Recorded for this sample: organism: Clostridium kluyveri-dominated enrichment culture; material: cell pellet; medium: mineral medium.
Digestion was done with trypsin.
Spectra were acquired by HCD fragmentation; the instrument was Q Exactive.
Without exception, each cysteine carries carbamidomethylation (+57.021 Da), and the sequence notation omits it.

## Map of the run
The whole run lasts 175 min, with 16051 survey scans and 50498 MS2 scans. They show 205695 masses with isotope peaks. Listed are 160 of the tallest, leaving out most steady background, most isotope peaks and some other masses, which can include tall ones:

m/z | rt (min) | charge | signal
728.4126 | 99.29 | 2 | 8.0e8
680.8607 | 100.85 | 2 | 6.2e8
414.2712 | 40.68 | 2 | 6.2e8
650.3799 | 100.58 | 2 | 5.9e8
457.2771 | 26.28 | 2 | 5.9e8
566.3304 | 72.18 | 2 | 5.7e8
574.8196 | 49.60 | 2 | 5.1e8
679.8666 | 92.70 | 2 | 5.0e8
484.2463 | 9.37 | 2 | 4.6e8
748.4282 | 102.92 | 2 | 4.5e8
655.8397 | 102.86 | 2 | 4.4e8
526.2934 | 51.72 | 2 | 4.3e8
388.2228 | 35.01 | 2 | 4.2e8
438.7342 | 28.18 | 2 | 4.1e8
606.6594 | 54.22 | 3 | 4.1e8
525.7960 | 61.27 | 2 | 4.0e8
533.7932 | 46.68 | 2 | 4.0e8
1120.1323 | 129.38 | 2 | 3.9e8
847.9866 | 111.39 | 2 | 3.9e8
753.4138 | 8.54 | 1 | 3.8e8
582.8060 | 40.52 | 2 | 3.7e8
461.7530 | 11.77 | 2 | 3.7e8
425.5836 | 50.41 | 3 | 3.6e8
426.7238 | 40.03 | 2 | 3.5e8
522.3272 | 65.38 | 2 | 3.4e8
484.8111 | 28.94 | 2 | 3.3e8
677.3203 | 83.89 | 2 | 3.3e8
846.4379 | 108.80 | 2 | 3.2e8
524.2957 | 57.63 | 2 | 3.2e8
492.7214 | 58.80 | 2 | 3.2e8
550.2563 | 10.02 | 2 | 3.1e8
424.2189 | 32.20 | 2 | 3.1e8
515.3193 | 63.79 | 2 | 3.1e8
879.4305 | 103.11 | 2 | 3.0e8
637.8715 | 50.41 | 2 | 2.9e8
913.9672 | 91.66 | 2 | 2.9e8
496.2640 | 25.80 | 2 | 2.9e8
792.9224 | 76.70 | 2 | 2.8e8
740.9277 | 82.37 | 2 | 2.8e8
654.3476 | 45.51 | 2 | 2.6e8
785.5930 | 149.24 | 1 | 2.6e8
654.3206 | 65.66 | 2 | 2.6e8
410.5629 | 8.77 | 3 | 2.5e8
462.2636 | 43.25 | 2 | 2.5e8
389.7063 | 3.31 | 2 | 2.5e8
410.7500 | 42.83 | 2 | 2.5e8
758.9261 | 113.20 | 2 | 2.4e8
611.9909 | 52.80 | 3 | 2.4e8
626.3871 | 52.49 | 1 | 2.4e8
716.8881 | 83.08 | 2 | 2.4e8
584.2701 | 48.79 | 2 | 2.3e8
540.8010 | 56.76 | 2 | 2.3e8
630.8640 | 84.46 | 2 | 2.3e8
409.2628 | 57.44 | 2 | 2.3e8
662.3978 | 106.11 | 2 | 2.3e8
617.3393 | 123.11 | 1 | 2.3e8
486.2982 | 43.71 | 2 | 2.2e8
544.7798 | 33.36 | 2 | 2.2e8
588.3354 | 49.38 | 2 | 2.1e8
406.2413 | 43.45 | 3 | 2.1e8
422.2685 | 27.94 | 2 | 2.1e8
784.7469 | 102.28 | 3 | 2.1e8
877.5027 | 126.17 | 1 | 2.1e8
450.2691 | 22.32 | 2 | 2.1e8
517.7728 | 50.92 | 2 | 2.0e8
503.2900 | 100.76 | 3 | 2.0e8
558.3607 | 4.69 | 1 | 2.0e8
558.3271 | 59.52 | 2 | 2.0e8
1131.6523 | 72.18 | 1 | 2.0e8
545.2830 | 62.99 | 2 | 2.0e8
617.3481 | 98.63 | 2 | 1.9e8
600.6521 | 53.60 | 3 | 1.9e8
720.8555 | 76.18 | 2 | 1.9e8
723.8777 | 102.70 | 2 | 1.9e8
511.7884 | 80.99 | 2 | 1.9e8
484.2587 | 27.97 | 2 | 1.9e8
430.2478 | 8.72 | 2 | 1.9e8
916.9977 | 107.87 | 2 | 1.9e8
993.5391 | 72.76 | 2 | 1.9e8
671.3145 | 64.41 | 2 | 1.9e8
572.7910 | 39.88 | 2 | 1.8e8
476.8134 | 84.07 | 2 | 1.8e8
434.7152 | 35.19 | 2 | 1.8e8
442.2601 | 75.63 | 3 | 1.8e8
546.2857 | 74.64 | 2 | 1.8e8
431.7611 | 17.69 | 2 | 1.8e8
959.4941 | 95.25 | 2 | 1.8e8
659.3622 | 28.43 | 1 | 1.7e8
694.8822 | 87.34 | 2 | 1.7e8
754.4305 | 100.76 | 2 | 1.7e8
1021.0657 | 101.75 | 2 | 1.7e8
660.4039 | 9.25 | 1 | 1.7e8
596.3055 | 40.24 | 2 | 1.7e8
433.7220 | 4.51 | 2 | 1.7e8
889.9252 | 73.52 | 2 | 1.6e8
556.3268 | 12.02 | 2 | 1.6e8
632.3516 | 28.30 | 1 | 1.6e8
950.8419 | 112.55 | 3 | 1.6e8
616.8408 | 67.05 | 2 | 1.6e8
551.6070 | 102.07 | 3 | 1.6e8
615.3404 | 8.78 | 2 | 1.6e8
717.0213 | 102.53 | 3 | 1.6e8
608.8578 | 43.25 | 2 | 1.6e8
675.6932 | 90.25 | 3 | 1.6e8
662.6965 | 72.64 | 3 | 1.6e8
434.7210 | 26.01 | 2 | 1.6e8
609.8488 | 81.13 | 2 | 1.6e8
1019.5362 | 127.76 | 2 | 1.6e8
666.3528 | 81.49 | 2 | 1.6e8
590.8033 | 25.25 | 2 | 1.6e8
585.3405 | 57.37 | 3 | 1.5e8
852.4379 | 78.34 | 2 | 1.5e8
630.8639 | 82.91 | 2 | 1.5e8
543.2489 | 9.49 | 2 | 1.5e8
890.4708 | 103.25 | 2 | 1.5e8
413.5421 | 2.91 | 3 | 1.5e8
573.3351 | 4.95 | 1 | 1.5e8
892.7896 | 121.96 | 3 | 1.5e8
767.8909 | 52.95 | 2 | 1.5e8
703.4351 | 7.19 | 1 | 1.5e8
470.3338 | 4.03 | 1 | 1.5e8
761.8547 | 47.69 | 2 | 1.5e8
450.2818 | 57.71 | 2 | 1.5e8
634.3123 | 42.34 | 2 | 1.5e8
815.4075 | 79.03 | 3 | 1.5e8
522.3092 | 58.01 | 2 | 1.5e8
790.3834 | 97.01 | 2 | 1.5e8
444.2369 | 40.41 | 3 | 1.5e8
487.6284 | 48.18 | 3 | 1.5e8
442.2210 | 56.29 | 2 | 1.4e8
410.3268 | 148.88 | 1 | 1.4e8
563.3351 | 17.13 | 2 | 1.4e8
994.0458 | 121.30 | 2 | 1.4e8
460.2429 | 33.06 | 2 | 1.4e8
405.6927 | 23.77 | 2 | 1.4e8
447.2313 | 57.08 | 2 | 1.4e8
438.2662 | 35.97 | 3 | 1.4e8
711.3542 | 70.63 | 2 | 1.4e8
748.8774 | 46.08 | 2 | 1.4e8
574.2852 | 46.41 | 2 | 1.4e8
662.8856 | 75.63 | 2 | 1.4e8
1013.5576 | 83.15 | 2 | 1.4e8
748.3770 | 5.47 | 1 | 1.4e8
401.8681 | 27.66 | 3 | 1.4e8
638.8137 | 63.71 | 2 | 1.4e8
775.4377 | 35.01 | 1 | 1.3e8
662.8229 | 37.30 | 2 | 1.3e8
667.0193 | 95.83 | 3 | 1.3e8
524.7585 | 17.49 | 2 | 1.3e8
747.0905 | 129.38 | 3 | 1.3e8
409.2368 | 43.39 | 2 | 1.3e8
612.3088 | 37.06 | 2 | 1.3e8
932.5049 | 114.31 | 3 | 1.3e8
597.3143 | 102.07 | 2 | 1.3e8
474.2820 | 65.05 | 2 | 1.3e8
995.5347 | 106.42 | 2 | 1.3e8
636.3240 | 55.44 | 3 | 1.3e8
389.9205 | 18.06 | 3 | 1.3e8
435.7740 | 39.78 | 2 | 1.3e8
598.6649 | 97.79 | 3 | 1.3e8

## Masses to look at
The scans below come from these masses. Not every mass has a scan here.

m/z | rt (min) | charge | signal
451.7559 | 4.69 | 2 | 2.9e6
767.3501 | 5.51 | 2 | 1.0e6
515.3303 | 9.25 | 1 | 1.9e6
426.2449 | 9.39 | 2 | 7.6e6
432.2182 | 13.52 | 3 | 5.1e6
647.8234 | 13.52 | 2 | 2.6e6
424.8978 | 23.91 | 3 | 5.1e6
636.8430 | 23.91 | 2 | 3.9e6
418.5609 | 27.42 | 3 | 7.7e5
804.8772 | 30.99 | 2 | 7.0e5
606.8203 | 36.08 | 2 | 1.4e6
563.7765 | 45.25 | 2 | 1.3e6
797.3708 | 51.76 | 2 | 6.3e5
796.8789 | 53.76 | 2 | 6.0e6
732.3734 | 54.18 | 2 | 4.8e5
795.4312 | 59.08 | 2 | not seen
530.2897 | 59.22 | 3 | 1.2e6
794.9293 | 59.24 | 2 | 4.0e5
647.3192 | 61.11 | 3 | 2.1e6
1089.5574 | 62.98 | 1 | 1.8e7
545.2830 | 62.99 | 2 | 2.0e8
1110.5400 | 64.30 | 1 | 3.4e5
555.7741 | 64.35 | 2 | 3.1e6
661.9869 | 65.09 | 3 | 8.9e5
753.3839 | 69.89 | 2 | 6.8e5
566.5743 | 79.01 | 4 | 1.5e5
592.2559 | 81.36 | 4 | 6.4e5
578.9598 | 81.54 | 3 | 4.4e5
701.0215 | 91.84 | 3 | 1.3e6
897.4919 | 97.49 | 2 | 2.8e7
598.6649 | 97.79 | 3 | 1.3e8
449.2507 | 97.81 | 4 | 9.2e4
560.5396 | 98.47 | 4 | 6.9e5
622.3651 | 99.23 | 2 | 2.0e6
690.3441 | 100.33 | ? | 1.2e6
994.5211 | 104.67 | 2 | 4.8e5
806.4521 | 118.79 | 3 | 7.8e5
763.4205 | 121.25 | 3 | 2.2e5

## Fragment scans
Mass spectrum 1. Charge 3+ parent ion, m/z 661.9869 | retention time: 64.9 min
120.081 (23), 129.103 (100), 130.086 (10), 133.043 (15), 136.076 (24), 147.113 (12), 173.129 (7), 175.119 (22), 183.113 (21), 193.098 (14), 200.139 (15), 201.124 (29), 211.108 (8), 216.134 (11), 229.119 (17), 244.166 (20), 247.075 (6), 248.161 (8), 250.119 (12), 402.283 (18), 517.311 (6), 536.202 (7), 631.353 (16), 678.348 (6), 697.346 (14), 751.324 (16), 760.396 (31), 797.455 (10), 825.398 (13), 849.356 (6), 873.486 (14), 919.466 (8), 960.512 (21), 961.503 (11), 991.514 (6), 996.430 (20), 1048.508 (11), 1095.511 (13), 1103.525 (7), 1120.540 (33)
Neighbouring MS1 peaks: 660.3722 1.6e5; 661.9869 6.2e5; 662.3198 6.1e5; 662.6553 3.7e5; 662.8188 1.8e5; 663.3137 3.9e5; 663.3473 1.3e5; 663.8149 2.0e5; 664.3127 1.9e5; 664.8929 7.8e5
Fragment assignments: 175.119 y1, 402.283 y3, 517.311 y4, 631.353 y5, 760.396 y6, 873.486 y7, 960.512 y8, 1120.540 y9, 216.134 b2, 751.324 b7, 1103.525 y9-NH3, 133.043 imm(C(cam)), 136.076 imm(Y)
Plausible peptides:
1. SKGYEDAICSIENDKVR - 99%

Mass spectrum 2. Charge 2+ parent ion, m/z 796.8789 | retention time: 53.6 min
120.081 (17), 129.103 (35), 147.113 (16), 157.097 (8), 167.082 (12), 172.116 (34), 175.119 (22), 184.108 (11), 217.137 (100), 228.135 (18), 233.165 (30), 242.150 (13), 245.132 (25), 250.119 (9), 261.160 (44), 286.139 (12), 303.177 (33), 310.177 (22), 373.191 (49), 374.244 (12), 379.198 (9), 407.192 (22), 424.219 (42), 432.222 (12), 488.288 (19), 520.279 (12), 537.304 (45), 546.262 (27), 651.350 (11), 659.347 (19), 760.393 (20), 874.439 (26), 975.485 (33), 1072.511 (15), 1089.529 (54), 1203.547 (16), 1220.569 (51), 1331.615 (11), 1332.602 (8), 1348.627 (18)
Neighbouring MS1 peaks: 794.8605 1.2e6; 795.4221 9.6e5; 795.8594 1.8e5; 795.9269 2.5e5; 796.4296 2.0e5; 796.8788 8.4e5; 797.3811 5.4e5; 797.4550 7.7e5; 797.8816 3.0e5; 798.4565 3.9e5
Fragment assignments: 175.119 y1, 303.177 y2, 432.222 y3, 546.262 y4, 659.347 y5, 760.393 y6, 874.439 y7, 975.485 y8, 1089.529 y9, 1220.569 y10, 1348.627 y11, 245.132 b2, 373.191 b3, 1072.511 y9-NH3, 1203.547 y10-NH3, 217.137 a2, 228.135 internal LN, 242.150 internal IQ
Plausible peptides:
1. MIQMNTNTLNEQR - 99%

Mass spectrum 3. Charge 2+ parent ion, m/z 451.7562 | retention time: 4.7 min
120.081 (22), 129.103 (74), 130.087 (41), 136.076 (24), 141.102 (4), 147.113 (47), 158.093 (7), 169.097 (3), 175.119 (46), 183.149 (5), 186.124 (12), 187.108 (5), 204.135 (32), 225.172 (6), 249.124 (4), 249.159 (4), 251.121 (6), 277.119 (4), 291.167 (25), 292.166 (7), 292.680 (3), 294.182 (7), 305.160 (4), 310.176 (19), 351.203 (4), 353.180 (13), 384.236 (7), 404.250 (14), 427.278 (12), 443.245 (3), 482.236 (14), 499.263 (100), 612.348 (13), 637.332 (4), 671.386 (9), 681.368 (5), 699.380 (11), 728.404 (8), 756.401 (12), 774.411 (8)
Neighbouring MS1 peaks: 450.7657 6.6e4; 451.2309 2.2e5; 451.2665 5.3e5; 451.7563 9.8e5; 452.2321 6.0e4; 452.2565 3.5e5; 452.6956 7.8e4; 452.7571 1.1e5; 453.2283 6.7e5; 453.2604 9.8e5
Fragment assignments: 147.113 y1, 204.135 y2, 291.167 y3, 404.250 y4, 384.236 b3, 499.263 b4, 612.348 b5, 699.380 b6, 756.401 b7, 129.103 y1-H2O, 130.087 y1-NH3, 186.124 y2-H2O, 187.108 y2-NH3, 482.236 b4-NH3, 681.368 b6-H2O, 671.386 a6, 728.404 a7, 443.245 p-NH3++
Plausible peptides:
1. RLNDISGK - 99%

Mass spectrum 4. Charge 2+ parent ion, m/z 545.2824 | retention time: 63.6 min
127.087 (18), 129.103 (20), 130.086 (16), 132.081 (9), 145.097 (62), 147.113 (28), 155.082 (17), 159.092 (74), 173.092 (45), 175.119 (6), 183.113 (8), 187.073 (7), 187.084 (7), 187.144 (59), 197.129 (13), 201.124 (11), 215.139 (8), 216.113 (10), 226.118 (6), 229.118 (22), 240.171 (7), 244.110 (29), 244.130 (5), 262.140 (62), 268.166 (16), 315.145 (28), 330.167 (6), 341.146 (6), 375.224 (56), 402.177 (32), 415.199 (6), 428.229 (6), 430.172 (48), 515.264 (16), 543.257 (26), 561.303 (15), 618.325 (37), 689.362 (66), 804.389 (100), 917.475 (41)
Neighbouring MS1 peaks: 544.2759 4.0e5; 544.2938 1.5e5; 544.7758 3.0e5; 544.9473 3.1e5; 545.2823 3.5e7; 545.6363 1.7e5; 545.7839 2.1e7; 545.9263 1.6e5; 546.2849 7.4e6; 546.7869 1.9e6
Fragment assignments: 147.113 y1, 262.140 y2, 375.224 y3, 561.303 y4, 618.325 y5, 689.362 y6, 804.389 y7, 917.475 y8, 173.092 b2, 129.103 y1-H2O, 130.086 y1-NH3, 244.130 y2-H2O, 155.082 b2-H2O, 268.166 b3-H2O, 145.097 a2, 187.073 internal DA, 187.144 internal TI-CO, 197.129 internal TI-H2O, 201.124 internal ID-CO, 215.139 internal TI, 216.113 internal GW-CO, 229.118 internal ID, 244.110 internal GW, 315.145 internal AGW, 330.167 internal TID, 415.199 internal WID, 428.229 internal AGWI, 430.172 internal DAGW, 159.092 imm(W)
Plausible peptides:
1. ATIDAGWIDK - 99%

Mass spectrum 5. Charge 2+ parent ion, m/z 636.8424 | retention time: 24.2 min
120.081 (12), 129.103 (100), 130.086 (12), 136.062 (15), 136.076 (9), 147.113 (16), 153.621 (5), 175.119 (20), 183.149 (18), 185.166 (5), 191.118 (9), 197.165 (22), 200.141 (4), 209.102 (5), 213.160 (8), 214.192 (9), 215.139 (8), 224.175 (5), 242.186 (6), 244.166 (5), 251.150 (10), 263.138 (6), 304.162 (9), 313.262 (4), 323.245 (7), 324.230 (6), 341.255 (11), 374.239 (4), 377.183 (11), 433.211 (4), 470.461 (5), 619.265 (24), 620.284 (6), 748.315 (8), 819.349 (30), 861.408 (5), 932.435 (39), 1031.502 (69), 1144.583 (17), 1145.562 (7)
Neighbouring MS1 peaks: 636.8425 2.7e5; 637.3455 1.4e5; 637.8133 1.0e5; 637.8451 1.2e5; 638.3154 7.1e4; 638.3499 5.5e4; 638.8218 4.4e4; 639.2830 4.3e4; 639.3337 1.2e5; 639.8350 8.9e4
Fragment assignments: 175.119 y1, 304.162 y2, 619.265 y5, 748.315 y6, 819.349 y7, 932.435 y8, 1031.502 y9, 1144.583 y10, 242.186 b2, 341.255 b3, 224.175 b2-H2O, 323.245 b3-H2O, 324.230 b3-NH3, 214.192 a2, 313.262 a3, 185.166 internal IV-CO, 213.160 internal IV
Plausible peptides:
1. KIVLAEGEEER - 99%

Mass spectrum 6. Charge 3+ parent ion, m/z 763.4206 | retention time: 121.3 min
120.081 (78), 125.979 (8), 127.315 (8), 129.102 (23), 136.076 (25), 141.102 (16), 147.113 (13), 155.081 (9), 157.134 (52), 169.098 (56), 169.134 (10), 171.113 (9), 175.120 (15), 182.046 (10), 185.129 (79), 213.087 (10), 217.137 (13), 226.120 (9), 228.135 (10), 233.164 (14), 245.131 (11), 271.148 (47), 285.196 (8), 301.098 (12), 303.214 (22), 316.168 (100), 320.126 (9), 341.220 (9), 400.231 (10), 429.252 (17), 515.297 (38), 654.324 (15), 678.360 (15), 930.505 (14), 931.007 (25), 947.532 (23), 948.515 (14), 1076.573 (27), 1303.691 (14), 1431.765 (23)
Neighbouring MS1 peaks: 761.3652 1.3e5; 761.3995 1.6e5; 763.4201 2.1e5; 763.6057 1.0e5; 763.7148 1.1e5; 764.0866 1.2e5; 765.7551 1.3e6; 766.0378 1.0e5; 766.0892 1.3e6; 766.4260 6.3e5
Fragment assignments: 147.113 y1, 303.214 y2, 515.297 y4, 678.360 y5, 947.532 y8, 1076.573 y9, 1303.691 y11, 1431.765 y13, 930.505 y17++, 185.129 b2, 316.168 b3, 429.252 b4, 129.102 y1-H2O, 400.231 y3-H2O, 157.134 a2, 141.102 internal PA-CO, 169.098 internal PA, 171.113 internal LG, 213.087 internal PD, 217.137 internal LM-CO, 228.135 internal NI, 245.131 internal LM, 120.081 imm(F), 136.076 imm(Y), 931.007 y17++ isotope
Plausible peptides:
1. ALMIPAFLGANIEGVLYPDRK - 99%

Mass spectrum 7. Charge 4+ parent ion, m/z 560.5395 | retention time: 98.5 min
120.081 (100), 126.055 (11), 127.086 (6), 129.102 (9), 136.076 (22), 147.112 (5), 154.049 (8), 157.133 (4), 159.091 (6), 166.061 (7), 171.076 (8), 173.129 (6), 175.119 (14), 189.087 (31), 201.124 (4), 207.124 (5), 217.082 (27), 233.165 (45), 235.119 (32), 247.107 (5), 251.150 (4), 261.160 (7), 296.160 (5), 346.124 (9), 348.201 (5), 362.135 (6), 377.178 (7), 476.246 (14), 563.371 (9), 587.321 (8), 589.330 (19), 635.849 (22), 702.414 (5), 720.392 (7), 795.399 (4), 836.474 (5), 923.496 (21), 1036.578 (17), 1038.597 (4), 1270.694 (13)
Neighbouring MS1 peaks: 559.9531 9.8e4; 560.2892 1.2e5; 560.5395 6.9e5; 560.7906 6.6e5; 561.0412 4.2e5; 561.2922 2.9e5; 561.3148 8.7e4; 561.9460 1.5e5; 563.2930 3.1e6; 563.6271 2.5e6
Fragment assignments: 147.112 y1, 563.371 y4, 836.474 y7, 923.496 y8, 1036.578 y9, 587.321 y10++, 1270.694 y11, 635.849 y11++, 261.160 b2, 129.102 y1-H2O, 233.165 a2, 171.076 internal ST-H2O, 173.129 internal IS-CO, 189.087 internal ST, 201.124 internal IS, 207.124 internal PH-CO, 217.082 internal SE, 235.119 internal PH, 251.150 internal HI, 346.124 internal SEE, 348.201 internal IPH, 120.081 imm(F), 136.076 imm(Y)
Plausible peptides:
1. FISEEYSIPHISTGDIFRK - 90%

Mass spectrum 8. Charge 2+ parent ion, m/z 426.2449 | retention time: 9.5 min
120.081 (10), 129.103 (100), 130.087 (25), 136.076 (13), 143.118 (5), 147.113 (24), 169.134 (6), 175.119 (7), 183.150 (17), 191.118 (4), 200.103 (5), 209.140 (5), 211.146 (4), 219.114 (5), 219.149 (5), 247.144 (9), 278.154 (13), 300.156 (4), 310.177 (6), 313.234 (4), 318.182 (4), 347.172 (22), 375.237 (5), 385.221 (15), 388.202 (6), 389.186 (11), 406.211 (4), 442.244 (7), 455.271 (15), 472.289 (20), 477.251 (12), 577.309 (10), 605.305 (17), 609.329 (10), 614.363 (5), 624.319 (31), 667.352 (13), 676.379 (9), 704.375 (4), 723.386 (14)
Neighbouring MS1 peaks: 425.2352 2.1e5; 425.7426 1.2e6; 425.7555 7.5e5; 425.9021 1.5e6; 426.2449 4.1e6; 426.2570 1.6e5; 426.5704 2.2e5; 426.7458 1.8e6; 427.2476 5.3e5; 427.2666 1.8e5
Fragment assignments: 147.113 y1, 278.154 y2, 406.211 y3, 477.251 y4, 624.319 y5, 723.386 y6, 375.237 b3, 129.103 y1-H2O, 130.087 y1-NH3, 388.202 y3-H2O, 389.186 y3-NH3, 211.146 b2-NH3, 318.182 internal VFA, 347.172 internal FAQ, 120.081 imm(F)
Plausible peptides:
1. KVFAQMK - 99%

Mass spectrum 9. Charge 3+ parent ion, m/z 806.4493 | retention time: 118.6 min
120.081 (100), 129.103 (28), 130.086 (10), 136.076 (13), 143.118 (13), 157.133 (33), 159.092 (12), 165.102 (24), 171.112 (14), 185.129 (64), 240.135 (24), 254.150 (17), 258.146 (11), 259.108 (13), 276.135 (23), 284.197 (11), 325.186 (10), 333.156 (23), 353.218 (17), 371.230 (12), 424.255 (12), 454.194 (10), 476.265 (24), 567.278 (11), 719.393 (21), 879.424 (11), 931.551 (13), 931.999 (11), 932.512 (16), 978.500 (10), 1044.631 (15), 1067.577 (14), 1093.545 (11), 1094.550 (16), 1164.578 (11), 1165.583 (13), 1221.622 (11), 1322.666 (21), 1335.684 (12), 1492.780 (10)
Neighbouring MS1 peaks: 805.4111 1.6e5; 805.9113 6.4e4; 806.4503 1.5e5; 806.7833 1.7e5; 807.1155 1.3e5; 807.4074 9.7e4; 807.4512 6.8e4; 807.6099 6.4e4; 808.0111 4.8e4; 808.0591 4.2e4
Fragment assignments: 879.424 y8, 978.500 y9, 1221.622 y11, 1322.666 y12, 1492.780 y14, 931.999 y18++, 1067.577 y21++, 185.129 b2, 284.197 b3, 129.103 y1-H2O, 130.086 y1-NH3, 258.146 y3-NH3, 424.255 b5-H2O, 157.133 a2, 371.230 internal VGTI
Plausible peptides:
1. LAVGTIASVLAVTDKVTELTCGAK - 90%

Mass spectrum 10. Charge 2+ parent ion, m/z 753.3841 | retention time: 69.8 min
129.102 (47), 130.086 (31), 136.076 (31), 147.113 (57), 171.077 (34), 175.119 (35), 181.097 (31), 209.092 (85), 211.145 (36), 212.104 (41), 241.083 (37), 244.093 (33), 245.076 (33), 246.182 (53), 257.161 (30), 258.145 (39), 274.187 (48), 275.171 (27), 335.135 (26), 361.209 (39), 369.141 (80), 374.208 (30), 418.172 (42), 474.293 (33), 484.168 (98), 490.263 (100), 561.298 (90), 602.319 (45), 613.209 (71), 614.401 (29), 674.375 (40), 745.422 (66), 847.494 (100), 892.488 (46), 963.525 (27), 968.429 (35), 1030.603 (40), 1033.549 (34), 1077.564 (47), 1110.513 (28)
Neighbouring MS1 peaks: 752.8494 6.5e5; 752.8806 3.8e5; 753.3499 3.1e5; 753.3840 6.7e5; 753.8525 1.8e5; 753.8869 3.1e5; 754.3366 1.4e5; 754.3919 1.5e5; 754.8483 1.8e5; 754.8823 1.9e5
Fragment assignments: 147.113 y1, 246.182 y2, 361.209 y3, 474.293 y4, 847.494 y7, 1033.549 y9, 129.102 y1-H2O, 130.086 y1-NH3, 602.319 y11-H2O++, 209.092 b2-H2O, 374.208 internal PLY, 136.076 imm(Y)
Plausible peptides:
1. EPGSTGEPLYLDVK at M+1 - 90%

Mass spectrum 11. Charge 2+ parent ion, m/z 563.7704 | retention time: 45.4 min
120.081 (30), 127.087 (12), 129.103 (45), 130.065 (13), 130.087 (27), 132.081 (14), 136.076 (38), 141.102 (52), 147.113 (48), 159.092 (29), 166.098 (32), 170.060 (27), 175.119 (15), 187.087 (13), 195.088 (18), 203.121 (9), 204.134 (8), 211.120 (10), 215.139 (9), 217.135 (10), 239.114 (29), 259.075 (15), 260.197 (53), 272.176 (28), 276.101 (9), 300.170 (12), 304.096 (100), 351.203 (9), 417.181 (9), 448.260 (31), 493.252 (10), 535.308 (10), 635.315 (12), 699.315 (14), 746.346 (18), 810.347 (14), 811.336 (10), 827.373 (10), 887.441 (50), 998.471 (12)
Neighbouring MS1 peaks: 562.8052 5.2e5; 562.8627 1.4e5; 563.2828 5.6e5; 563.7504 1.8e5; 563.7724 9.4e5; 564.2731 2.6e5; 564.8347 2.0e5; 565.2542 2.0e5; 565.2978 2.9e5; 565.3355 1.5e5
Fragment assignments: 147.113 y1, 204.134 y2, 351.203 y3, 699.315 y6, 827.373 y7, 300.170 b2, 129.103 y1-H2O, 130.087 y1-NH3, 635.315 y6-CH4SO, 810.347 y7-NH3, 272.176 a2, 120.081 imm(F), 159.092 imm(W)
Plausible peptides:
1. IWQSNM(ox)FGK - 98%

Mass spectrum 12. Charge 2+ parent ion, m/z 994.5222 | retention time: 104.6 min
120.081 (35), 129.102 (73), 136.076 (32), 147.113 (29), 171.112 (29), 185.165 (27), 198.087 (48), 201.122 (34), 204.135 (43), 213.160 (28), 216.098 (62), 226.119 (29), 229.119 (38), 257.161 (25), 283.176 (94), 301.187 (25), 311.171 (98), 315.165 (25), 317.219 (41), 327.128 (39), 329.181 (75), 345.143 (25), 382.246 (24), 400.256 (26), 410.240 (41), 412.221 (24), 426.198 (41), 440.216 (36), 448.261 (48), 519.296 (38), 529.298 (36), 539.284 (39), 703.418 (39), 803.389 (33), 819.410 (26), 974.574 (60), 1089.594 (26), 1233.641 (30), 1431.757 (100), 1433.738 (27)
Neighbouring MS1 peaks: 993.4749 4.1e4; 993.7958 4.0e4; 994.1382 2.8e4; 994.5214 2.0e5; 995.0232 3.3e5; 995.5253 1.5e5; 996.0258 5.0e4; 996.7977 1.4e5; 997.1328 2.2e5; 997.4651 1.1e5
Fragment assignments: 147.113 y1, 204.135 y2, 317.219 y3, 448.261 y4, 519.296 y5, 703.418 y7, 974.574 y10, 1089.594 y11, 1233.641 y13, 1431.757 y15, 216.098 b3, 329.181 b4, 129.102 y1-H2O, 198.087 b3-H2O, 311.171 b4-H2O, 410.240 b5-H2O, 539.284 b6-H2O, 301.187 a4, 171.112 internal GI, 185.165 internal IV-CO, 201.122 internal VE-CO, 213.160 internal IV, 229.119 internal VE
Plausible peptides:
1. GGTIVEPTSGN(deam)TGIALAMIGK - 98%

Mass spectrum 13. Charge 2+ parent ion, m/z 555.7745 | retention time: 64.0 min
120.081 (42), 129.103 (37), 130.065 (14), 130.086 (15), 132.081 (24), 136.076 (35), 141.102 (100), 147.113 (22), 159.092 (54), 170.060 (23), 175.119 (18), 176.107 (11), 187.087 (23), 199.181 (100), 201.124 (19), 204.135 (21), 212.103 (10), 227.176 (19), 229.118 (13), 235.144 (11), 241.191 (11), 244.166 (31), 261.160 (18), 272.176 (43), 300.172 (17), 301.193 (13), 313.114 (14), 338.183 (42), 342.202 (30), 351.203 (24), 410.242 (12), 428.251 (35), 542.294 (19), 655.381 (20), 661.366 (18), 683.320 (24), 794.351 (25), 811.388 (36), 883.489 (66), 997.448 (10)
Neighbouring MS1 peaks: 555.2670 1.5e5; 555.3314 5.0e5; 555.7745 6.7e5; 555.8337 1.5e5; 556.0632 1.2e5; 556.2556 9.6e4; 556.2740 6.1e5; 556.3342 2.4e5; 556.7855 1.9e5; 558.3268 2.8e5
Relative to scan 11, this peptide measures about 15.99 Da lighter. Shared peaks include that scan's b2, y1, y2 and y3. Moved by the same mass: scan 11's y6 to 683.320.
Fragment assignments: 147.113 y1, 204.135 y2, 351.203 y3, 683.320 y6, 997.448 y8, 300.172 b2, 129.103 y1-H2O, 130.086 y1-NH3, 794.351 y7-NH3, 272.176 a2, 120.081 imm(F), 159.092 imm(W)
Plausible peptides:
1. IWQSNMFGK - 99%

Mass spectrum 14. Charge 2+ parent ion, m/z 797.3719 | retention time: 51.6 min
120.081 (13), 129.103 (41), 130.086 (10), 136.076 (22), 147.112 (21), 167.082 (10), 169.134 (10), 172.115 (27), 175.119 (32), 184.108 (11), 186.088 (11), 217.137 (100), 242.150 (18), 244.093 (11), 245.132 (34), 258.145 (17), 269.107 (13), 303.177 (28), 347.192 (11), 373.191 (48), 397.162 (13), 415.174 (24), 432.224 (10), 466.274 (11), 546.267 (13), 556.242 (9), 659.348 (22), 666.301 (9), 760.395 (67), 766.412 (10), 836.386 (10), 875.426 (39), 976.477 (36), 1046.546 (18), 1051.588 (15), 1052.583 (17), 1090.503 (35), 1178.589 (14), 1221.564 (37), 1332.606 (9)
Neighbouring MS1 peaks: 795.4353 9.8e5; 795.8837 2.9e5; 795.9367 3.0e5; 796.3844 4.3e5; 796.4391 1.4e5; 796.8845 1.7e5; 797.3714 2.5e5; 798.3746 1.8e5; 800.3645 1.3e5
Relative to scan 2, this peptide measures about 0.99 Da heavier. Recurring here: scan 2's b2, b3, y1, y2, y3, y4, y5 and y6. Shifted by that mass: scan 2's y7 to 875.426, y8 to 976.477, y9 to 1090.503, y10 to 1221.564.
Fragment assignments: 175.119 y1, 303.177 y2, 432.224 y3, 546.267 y4, 659.348 y5, 760.395 y6, 875.426 y7, 976.477 y8, 1090.503 y9, 1221.564 y10, 245.132 b2, 373.191 b3, 1332.606 y11-NH3, 666.301 y11-H2O++, 217.137 a2, 242.150 internal IQ, 244.093 internal NE
Plausible peptides:
1. MIQMNTN(deam)TLNEQR - 99%

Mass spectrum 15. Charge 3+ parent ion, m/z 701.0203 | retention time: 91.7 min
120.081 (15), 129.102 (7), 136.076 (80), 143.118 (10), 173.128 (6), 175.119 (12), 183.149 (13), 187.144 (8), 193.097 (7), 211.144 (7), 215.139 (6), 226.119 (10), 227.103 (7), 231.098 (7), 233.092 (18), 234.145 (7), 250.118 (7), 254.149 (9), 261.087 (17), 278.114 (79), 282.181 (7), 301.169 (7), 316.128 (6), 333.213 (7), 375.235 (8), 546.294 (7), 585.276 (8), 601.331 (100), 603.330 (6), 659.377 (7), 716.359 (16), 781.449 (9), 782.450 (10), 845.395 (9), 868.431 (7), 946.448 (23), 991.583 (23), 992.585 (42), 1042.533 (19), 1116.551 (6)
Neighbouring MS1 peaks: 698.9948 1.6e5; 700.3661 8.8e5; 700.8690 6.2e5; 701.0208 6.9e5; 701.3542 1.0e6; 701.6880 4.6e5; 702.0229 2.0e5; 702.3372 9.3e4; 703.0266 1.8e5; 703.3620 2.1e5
Fragment assignments: 175.119 y1, 375.235 y3, 601.331 y5, 301.169 y5++, 716.359 y6, 845.395 y7, 946.448 y8, 1116.551 y10, 585.276 b5, 1042.533 b10, 868.431 b8-H2O, 193.097 a2, 187.144 internal LT-CO, 215.139 internal LT, 227.103 internal PE, 231.098 internal TE, 250.118 internal YN-CO, 278.114 internal YN, 136.076 imm(Y)
Plausible peptides:
1. GYNIHSLTVGITEDPEISR - 99%

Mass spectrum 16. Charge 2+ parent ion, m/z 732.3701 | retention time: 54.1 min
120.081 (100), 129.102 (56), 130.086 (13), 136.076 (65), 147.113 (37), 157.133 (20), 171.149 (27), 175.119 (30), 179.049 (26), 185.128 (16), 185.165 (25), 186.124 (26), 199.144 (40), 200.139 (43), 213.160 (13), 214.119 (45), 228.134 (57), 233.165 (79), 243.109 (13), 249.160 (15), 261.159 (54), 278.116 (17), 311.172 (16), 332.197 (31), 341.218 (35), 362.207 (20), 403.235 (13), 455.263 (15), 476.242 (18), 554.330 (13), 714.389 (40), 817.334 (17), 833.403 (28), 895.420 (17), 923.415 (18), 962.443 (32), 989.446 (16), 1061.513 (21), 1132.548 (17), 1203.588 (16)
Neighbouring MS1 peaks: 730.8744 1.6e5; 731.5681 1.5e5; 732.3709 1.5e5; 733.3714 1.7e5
Fragment assignments: 147.113 y1, 833.403 y8, 962.443 y9, 1061.513 y10, 1132.548 y11, 1203.588 y12, 261.159 b2, 332.197 b3, 403.235 b4, 129.102 y1-H2O, 130.086 y1-NH3, 200.139 y2-H2O, 233.165 a2, 120.081 imm(F)
Plausible peptides:
1. FLAAVESGNVEEAK - 99%

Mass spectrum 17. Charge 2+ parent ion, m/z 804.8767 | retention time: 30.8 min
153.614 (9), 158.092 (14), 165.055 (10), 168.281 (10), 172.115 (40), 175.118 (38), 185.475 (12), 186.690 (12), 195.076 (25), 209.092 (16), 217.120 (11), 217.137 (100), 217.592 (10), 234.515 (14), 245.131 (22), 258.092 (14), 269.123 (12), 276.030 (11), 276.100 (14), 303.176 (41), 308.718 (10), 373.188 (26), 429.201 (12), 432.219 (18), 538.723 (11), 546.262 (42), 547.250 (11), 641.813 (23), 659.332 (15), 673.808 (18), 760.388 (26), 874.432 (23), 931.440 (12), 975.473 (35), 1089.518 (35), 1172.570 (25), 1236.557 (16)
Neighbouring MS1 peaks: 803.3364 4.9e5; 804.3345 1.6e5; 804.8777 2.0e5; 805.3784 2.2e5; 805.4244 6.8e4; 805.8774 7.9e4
Relative to scan 2, the neutral mass is about 16.00 Da heavier. Shared peaks include scan 2's y1, y2, y3, y4, y6, y7, y8 and y9. Moved by the same mass: that scan's y10 to 1236.557.
Fragment assignments: 175.118 y1, 303.176 y2, 432.219 y3, 546.262 y4, 760.388 y6, 874.432 y7, 975.473 y8, 1089.518 y9, 1236.557 y10, 245.131 b2, 373.188 b3, 158.092 y1-NH3, 429.201 y7-NH3++, 673.808 y11-H2O++, 217.137 a2, 276.100 internal QM(ox)
Plausible peptides:
1. MIQM(ox)NTNTLNEQR - 99%

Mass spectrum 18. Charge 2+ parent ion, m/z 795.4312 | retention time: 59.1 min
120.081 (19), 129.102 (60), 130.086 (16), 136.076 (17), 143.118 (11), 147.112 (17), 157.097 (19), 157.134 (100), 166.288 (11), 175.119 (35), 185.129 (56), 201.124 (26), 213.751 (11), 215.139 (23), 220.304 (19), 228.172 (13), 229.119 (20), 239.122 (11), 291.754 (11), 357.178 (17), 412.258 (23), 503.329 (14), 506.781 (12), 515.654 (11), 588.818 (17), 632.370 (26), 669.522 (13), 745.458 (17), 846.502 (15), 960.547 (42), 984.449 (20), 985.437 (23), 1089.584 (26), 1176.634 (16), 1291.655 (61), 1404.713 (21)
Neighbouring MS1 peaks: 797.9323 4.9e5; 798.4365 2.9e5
Fragment assignments: 175.119 y1, 503.329 y4, 632.370 y5, 745.458 y6, 846.502 y7, 960.547 y8, 1089.584 y9, 1176.634 y10, 588.818 y10++, 1291.655 y11, 1404.713 y12, 185.129 b2, 157.134 a2, 201.124 internal SI, 215.139 internal TI, 229.119 internal ID
Plausible peptides:
1. AIIDSENTIESIKR at M+1 - 99%

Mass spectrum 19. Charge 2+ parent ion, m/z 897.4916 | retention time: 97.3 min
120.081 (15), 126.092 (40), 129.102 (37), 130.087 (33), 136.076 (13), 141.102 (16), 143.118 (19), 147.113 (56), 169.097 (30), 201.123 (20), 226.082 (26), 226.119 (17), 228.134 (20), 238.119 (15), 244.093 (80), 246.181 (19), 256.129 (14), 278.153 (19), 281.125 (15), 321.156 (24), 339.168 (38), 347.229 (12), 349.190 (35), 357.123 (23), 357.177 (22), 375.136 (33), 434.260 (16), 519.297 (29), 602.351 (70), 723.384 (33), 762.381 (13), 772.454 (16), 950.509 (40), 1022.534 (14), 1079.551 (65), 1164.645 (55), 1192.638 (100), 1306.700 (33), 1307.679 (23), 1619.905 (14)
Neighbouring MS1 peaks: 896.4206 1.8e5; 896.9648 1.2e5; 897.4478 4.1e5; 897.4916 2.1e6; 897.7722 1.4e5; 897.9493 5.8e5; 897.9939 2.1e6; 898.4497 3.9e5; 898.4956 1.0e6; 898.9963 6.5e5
Fragment assignments: 147.113 y1, 246.181 y2, 347.229 y3, 434.260 y4, 602.351 y6, 772.454 y8, 762.381 b6, 1022.534 b8, 1079.551 b9, 1192.638 b10, 129.102 y1-H2O, 130.087 y1-NH3, 1164.645 a10, 238.119 internal PAS-H2O, 256.129 internal PAS, 357.177 internal PAST, 120.081 imm(F), 136.076 imm(Y)
Plausible peptides:
1. YREIAEFLGLPASTVK - 99%

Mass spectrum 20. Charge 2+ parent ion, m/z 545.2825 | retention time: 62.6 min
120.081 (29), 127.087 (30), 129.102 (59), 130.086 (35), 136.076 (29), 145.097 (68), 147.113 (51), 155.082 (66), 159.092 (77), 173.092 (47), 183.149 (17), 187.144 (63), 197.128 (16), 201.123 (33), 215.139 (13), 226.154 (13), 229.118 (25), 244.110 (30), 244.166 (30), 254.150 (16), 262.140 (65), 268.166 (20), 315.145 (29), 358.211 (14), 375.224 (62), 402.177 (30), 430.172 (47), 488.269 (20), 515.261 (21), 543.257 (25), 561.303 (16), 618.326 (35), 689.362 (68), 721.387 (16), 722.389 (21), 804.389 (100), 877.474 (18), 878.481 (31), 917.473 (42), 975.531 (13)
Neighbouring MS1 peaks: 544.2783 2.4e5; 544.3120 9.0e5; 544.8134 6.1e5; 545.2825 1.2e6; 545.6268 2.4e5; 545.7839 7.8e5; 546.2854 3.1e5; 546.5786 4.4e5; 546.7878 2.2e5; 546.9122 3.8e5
Same precursor as scan 4. Shared peaks include that scan's y1, y2, y3, y4, y5, y6, y7 and y8.
Fragment assignments: 147.113 y1, 262.140 y2, 375.224 y3, 561.303 y4, 618.326 y5, 689.362 y6, 804.389 y7, 917.473 y8, 173.092 b2, 129.102 y1-H2O, 130.086 y1-NH3, 155.082 b2-H2O, 268.166 b3-H2O, 145.097 a2, 187.144 internal TI-CO, 197.128 internal TI-H2O, 201.123 internal ID-CO, 215.139 internal TI, 229.118 internal ID, 244.110 internal GW, 315.145 internal AGW, 430.172 internal DAGW, 159.092 imm(W)
Plausible peptides:
1. ATIDAGWIDK - 99%

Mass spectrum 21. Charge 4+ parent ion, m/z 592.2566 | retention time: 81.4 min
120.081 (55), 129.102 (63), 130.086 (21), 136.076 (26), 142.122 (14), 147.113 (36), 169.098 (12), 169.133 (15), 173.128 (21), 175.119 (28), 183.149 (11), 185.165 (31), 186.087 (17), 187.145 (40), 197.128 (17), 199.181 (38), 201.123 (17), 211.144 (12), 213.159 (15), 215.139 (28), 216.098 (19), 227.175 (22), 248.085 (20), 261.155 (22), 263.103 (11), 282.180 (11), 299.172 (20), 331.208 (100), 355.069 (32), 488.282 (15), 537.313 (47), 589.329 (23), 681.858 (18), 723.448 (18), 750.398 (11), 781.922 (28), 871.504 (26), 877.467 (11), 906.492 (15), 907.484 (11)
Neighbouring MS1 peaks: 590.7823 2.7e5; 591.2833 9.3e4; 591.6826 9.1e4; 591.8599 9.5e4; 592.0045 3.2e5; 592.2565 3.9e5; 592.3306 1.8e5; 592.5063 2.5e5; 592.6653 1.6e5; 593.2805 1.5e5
Fragment assignments: -
Plausible peptides: unidentified

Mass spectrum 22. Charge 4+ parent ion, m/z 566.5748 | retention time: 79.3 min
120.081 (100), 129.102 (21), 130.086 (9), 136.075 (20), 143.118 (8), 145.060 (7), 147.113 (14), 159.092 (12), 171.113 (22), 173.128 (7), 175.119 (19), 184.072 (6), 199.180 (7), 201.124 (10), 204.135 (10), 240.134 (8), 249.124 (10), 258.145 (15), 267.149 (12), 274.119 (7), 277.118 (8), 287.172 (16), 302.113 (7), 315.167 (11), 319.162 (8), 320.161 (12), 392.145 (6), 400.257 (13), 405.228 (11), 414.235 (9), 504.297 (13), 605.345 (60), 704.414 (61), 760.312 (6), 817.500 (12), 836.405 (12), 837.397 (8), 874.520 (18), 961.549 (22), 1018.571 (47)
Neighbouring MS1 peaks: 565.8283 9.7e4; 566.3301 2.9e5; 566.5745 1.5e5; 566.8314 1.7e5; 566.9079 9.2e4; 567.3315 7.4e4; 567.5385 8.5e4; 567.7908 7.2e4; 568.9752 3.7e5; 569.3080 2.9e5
Fragment assignments: 175.119 y1, 405.228 y3, 504.297 y4, 605.345 y5, 704.414 y6, 817.500 y7, 874.520 y8, 961.549 y9, 1018.571 y10, 143.118 internal VA-CO, 145.060 internal GS, 171.113 internal VA, 173.128 internal VT-CO, 201.124 internal VT, 240.134 internal EK-H2O, 258.145 internal EK, 315.167 internal IGSG, 136.075 imm(Y)
Plausible peptides:
1. AANVALIGYEKIGSGLVTVMVR at M+2 - 90%

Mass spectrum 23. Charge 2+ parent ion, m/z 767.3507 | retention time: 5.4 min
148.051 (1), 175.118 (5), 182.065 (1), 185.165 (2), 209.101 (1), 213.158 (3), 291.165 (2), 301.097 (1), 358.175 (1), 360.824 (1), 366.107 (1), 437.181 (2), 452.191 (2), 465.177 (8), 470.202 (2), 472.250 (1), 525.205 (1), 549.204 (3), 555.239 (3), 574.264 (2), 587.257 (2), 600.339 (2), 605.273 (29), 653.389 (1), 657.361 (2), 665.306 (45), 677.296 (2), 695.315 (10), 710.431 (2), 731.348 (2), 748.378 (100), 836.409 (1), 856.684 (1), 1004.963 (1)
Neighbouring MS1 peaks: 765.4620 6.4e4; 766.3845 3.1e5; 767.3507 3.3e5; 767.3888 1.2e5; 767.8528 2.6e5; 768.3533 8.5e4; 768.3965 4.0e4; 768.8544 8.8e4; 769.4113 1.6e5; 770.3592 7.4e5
Fragment assignments: -
Plausible peptides: not identified

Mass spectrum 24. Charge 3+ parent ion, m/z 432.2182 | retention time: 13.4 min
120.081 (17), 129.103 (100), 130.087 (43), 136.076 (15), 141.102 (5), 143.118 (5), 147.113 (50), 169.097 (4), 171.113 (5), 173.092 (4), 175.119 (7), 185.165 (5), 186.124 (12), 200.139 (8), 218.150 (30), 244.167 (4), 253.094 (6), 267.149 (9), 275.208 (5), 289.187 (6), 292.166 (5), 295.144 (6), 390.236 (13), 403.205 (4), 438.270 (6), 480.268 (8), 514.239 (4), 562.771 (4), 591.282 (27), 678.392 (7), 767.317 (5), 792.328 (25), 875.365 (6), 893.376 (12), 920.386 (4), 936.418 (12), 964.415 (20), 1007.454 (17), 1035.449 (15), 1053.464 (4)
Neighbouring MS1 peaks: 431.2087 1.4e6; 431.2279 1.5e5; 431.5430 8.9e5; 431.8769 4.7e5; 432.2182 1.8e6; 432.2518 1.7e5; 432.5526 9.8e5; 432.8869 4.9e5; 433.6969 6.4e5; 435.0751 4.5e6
Fragment assignments: 147.113 y1, 218.150 y2, 289.187 y3, 390.236 y4, 562.771 y10++, 591.282 y11++, 171.113 b2, 129.103 y1-H2O, 130.087 y1-NH3, 143.118 a2, 200.139 a3, 136.076 imm(Y)
Plausible peptides:
1. IGGQDRYDTAAK - 99%

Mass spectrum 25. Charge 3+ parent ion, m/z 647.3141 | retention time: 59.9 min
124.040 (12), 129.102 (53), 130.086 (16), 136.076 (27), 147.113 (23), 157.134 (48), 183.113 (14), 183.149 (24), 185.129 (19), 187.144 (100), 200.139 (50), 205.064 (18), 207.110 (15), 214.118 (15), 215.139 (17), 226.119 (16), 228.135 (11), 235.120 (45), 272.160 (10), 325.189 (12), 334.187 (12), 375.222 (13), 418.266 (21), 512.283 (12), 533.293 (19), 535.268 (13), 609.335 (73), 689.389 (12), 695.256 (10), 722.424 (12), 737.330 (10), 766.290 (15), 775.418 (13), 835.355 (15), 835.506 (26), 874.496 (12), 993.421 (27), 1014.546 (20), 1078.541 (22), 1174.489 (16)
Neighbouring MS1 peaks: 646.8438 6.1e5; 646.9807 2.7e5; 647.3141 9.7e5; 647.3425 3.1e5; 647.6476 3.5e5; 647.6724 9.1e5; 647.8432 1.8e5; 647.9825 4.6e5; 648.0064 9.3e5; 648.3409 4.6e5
Fragment assignments: 535.268 y5, 737.330 y7, 1174.489 y11, 185.129 b2, 272.160 b3, 157.134 a2
Plausible peptides:
1. ALSGPININADHSDTMGAR - 90%

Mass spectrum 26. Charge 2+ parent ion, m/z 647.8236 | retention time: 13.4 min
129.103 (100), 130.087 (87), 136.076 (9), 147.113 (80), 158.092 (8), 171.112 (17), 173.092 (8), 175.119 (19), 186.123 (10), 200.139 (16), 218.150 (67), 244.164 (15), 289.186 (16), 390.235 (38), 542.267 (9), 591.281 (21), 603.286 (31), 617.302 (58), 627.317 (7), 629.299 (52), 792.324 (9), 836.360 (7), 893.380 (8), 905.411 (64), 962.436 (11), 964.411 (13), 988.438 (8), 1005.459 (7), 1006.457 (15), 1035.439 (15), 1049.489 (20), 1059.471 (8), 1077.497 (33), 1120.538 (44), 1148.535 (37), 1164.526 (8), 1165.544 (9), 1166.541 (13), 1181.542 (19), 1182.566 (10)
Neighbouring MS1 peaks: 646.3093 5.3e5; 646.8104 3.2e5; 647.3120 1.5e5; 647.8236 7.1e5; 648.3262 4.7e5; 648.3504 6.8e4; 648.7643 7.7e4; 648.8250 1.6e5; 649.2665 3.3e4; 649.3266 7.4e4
The same neutral mass as scan 24, at another charge and at about the same time. Recurring here: scan 24's b2, y1, y2, y3, y4 and y11++.
Fragment assignments: 147.113 y1, 218.150 y2, 289.186 y3, 390.235 y4, 1181.542 y11, 591.281 y11++, 171.112 b2, 627.317 b6, 905.411 b8, 1006.457 b9, 1077.497 b10, 1148.535 b11, 129.103 y1-H2O, 130.087 y1-NH3, 1049.489 y9-H2O, 1164.526 y11-NH3, 988.438 b9-H2O, 1059.471 b10-H2O, 200.139 a3, 1120.538 a11, 173.092 internal TA, 136.076 imm(Y)
Plausible peptides:
1. IGGQDRYDTAAK - 99%

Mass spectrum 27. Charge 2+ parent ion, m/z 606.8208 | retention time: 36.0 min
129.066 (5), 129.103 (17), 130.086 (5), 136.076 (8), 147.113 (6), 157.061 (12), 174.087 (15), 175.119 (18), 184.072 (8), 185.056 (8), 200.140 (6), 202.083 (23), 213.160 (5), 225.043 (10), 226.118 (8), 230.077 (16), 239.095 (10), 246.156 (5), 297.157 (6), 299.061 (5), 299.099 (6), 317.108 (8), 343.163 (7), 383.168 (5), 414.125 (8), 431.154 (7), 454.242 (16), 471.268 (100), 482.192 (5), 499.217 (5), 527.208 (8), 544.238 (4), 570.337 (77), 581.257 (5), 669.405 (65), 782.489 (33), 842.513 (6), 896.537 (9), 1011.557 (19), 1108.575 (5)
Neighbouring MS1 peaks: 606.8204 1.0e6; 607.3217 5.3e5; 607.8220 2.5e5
Fragment assignments: 175.119 y1, 246.156 y2, 471.268 y4, 570.337 y5, 669.405 y6, 782.489 y7, 896.537 y8, 1011.557 y9, 202.083 b2, 317.108 b3, 431.154 b4, 544.238 b5, 454.242 y4-NH3, 184.072 b2-H2O, 185.056 b2-NH3, 299.099 b3-H2O, 414.125 b4-NH3, 527.208 b5-NH3, 174.087 a2, 213.160 internal LV, 226.118 internal PQ, 230.077 internal N(deam)N, 297.157 internal PQA, 343.163 internal N(deam)NL
Plausible peptides:
1. NSN(deam)NLVVPQAR - 99%

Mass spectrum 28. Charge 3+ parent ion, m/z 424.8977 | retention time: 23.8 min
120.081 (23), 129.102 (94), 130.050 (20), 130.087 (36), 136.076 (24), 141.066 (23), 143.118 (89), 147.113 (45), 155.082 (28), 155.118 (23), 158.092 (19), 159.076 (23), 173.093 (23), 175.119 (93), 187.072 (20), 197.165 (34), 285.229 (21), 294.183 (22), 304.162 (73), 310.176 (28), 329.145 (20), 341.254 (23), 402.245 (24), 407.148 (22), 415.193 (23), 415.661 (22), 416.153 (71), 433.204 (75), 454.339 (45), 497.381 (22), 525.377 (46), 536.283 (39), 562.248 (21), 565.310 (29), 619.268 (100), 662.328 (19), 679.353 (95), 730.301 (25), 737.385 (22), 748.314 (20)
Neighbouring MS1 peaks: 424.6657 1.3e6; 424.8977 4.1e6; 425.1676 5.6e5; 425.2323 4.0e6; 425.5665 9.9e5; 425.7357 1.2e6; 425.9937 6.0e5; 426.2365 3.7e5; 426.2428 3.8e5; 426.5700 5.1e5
The same neutral mass as scan 5, at another charge and at about the same time. Shared peaks include scan 5's b3, y1, y2, y5 and y6.
Fragment assignments: 175.119 y1, 304.162 y2, 433.204 y3, 562.248 y4, 619.268 y5, 748.314 y6, 341.254 b3, 454.339 b4, 525.377 b5, 158.092 y1-NH3, 415.193 y3-H2O, 730.301 y6-H2O, 497.381 a5
Plausible peptides:
1. KIVLAEGEEER - 99%

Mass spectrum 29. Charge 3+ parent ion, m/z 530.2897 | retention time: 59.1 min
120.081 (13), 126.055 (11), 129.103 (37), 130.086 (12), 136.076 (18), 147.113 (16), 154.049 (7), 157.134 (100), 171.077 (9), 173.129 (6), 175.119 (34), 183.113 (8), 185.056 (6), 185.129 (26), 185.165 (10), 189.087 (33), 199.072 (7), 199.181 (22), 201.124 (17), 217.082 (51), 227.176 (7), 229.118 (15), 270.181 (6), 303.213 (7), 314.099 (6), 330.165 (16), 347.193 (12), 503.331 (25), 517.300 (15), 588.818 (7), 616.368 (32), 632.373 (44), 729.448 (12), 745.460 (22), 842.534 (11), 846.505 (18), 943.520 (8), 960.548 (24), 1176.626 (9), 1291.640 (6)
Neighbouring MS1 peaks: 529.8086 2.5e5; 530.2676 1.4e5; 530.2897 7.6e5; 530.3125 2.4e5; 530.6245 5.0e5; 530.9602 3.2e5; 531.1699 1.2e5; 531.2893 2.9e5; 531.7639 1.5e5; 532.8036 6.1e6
Fragment assignments: 175.119 y1, 303.213 y2, 503.331 y4, 632.373 y5, 745.460 y6, 846.505 y7, 960.548 y8, 1176.626 y10, 588.818 y10++, 1291.640 y11, 185.129 b2, 943.520 y8-NH3, 157.134 a2, 173.129 internal SI-CO, 183.113 internal SI-H2O, 189.087 internal SE-CO, 199.072 internal SE-H2O, 199.181 internal II-CO, 201.124 internal SI, 217.082 internal SE, 227.176 internal II, 229.118 internal ID, 330.165 internal IES
Plausible peptides:
1. AIIDSENTIESIKR - 99%

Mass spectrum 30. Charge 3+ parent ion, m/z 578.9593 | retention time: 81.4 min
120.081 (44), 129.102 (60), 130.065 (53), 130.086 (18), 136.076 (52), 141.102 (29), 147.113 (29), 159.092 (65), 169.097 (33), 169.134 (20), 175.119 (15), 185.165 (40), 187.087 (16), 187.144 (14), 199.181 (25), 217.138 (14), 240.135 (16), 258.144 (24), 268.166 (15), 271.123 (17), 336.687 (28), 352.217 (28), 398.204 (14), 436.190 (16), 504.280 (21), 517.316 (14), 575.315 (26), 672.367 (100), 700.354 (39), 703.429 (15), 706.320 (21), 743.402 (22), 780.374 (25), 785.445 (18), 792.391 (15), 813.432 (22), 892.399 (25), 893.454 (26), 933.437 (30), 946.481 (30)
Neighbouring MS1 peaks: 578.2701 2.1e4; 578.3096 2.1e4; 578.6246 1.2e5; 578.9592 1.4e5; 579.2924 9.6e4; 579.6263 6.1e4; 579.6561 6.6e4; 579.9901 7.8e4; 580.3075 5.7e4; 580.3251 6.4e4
Fragment assignments: -
Plausible peptides: no peptide assigned

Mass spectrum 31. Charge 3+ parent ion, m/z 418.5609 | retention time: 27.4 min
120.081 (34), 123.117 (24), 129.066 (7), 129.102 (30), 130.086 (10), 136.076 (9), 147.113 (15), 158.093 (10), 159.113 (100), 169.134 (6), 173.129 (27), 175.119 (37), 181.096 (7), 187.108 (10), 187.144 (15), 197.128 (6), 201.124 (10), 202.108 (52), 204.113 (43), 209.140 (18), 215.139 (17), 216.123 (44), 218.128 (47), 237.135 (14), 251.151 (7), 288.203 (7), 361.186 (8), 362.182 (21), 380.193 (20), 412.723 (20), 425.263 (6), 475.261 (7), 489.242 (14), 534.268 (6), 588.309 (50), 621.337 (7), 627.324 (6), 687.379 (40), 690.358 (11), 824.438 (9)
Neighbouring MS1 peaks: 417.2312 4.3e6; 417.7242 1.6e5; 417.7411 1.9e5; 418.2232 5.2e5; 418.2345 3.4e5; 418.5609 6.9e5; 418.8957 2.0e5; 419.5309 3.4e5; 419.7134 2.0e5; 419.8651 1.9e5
Fragment assignments: -
Plausible peptides: unidentified

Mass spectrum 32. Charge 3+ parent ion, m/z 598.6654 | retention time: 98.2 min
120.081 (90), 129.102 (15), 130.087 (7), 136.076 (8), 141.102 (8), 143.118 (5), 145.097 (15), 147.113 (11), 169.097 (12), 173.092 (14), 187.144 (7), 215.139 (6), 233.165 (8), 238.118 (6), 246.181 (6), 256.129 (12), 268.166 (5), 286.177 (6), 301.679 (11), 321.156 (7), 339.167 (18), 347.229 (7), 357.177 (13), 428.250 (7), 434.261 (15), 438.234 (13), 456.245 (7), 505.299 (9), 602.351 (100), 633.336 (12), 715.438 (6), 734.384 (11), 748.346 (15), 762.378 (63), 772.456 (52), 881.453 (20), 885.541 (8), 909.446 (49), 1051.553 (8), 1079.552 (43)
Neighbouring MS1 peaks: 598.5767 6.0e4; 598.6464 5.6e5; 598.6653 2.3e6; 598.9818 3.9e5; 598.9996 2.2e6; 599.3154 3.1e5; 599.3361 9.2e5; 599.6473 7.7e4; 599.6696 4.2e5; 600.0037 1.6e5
Same neutral mass as scan 19, at another charge. Recurring here: scan 19's b6, b9, y1, y2, y3, y4, y6 and y8.
Fragment assignments: 147.113 y1, 246.181 y2, 347.229 y3, 434.261 y4, 505.299 y5, 602.351 y6, 301.679 y6++, 715.438 y7, 772.456 y8, 885.541 y9, 633.336 b5, 762.378 b6, 909.446 b7, 1079.552 b9, 129.102 y1-H2O, 130.087 y1-NH3, 734.384 a6, 881.453 a7, 1051.553 a9, 141.102 internal PA-CO, 169.097 internal PA, 238.118 internal PAS-H2O, 256.129 internal PAS, 268.166 internal GLP, 357.177 internal PAST, 456.245 internal PASTV, 120.081 imm(F), 136.076 imm(Y)
Plausible peptides:
1. YREIAEFLGLPASTVK - 99%

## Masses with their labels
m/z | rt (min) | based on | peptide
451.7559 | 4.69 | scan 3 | RLNDISGK
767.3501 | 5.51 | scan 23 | unlabelled
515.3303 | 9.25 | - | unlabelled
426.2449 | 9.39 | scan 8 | KVFAQMK
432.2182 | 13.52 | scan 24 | IGGQDRYDTAAK
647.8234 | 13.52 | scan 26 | IGGQDRYDTAAK
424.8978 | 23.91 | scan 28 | KIVLAEGEEER
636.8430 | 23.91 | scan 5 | KIVLAEGEEER
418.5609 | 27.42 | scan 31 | unlabelled
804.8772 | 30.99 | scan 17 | MIQM(ox)NTNTLNEQR
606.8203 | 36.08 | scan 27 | NSN(deam)NLVVPQAR
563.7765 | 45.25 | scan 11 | IWQSNM(ox)FGK
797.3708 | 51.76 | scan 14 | MIQMNTN(deam)TLNEQR
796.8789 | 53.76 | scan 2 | MIQMNTNTLNEQR
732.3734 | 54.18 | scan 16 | FLAAVESGNVEEAK
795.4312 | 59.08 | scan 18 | AIIDSENTIESIKR at M+1
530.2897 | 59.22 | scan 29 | AIIDSENTIESIKR
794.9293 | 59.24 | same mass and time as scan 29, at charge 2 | AIIDSENTIESIKR
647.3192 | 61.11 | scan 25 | ALSGPININADHSDTMGAR
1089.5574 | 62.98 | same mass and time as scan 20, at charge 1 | ATIDAGWIDK
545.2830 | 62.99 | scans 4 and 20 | ATIDAGWIDK
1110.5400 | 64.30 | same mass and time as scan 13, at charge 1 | IWQSNMFGK
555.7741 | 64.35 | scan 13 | IWQSNMFGK
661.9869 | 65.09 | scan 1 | SKGYEDAICSIENDKVR
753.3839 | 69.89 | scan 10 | EPGSTGEPLYLDVK at M+1
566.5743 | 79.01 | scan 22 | AANVALIGYEKIGSGLVTVMVR at M+2
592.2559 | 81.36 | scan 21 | unlabelled
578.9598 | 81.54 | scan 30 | unlabelled
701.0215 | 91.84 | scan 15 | GYNIHSLTVGITEDPEISR
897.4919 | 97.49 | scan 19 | YREIAEFLGLPASTVK
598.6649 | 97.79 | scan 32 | YREIAEFLGLPASTVK
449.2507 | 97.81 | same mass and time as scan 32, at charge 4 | YREIAEFLGLPASTVK
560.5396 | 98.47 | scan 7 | FISEEYSIPHISTGDIFRK
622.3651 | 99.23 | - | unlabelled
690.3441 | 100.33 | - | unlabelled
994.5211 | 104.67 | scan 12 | GGTIVEPTSGN(deam)TGIALAMIGK
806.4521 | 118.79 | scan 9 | LAVGTIASVLAVTDKVTELTCGAK
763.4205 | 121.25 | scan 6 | ALMIPAFLGANIEGVLYPDRK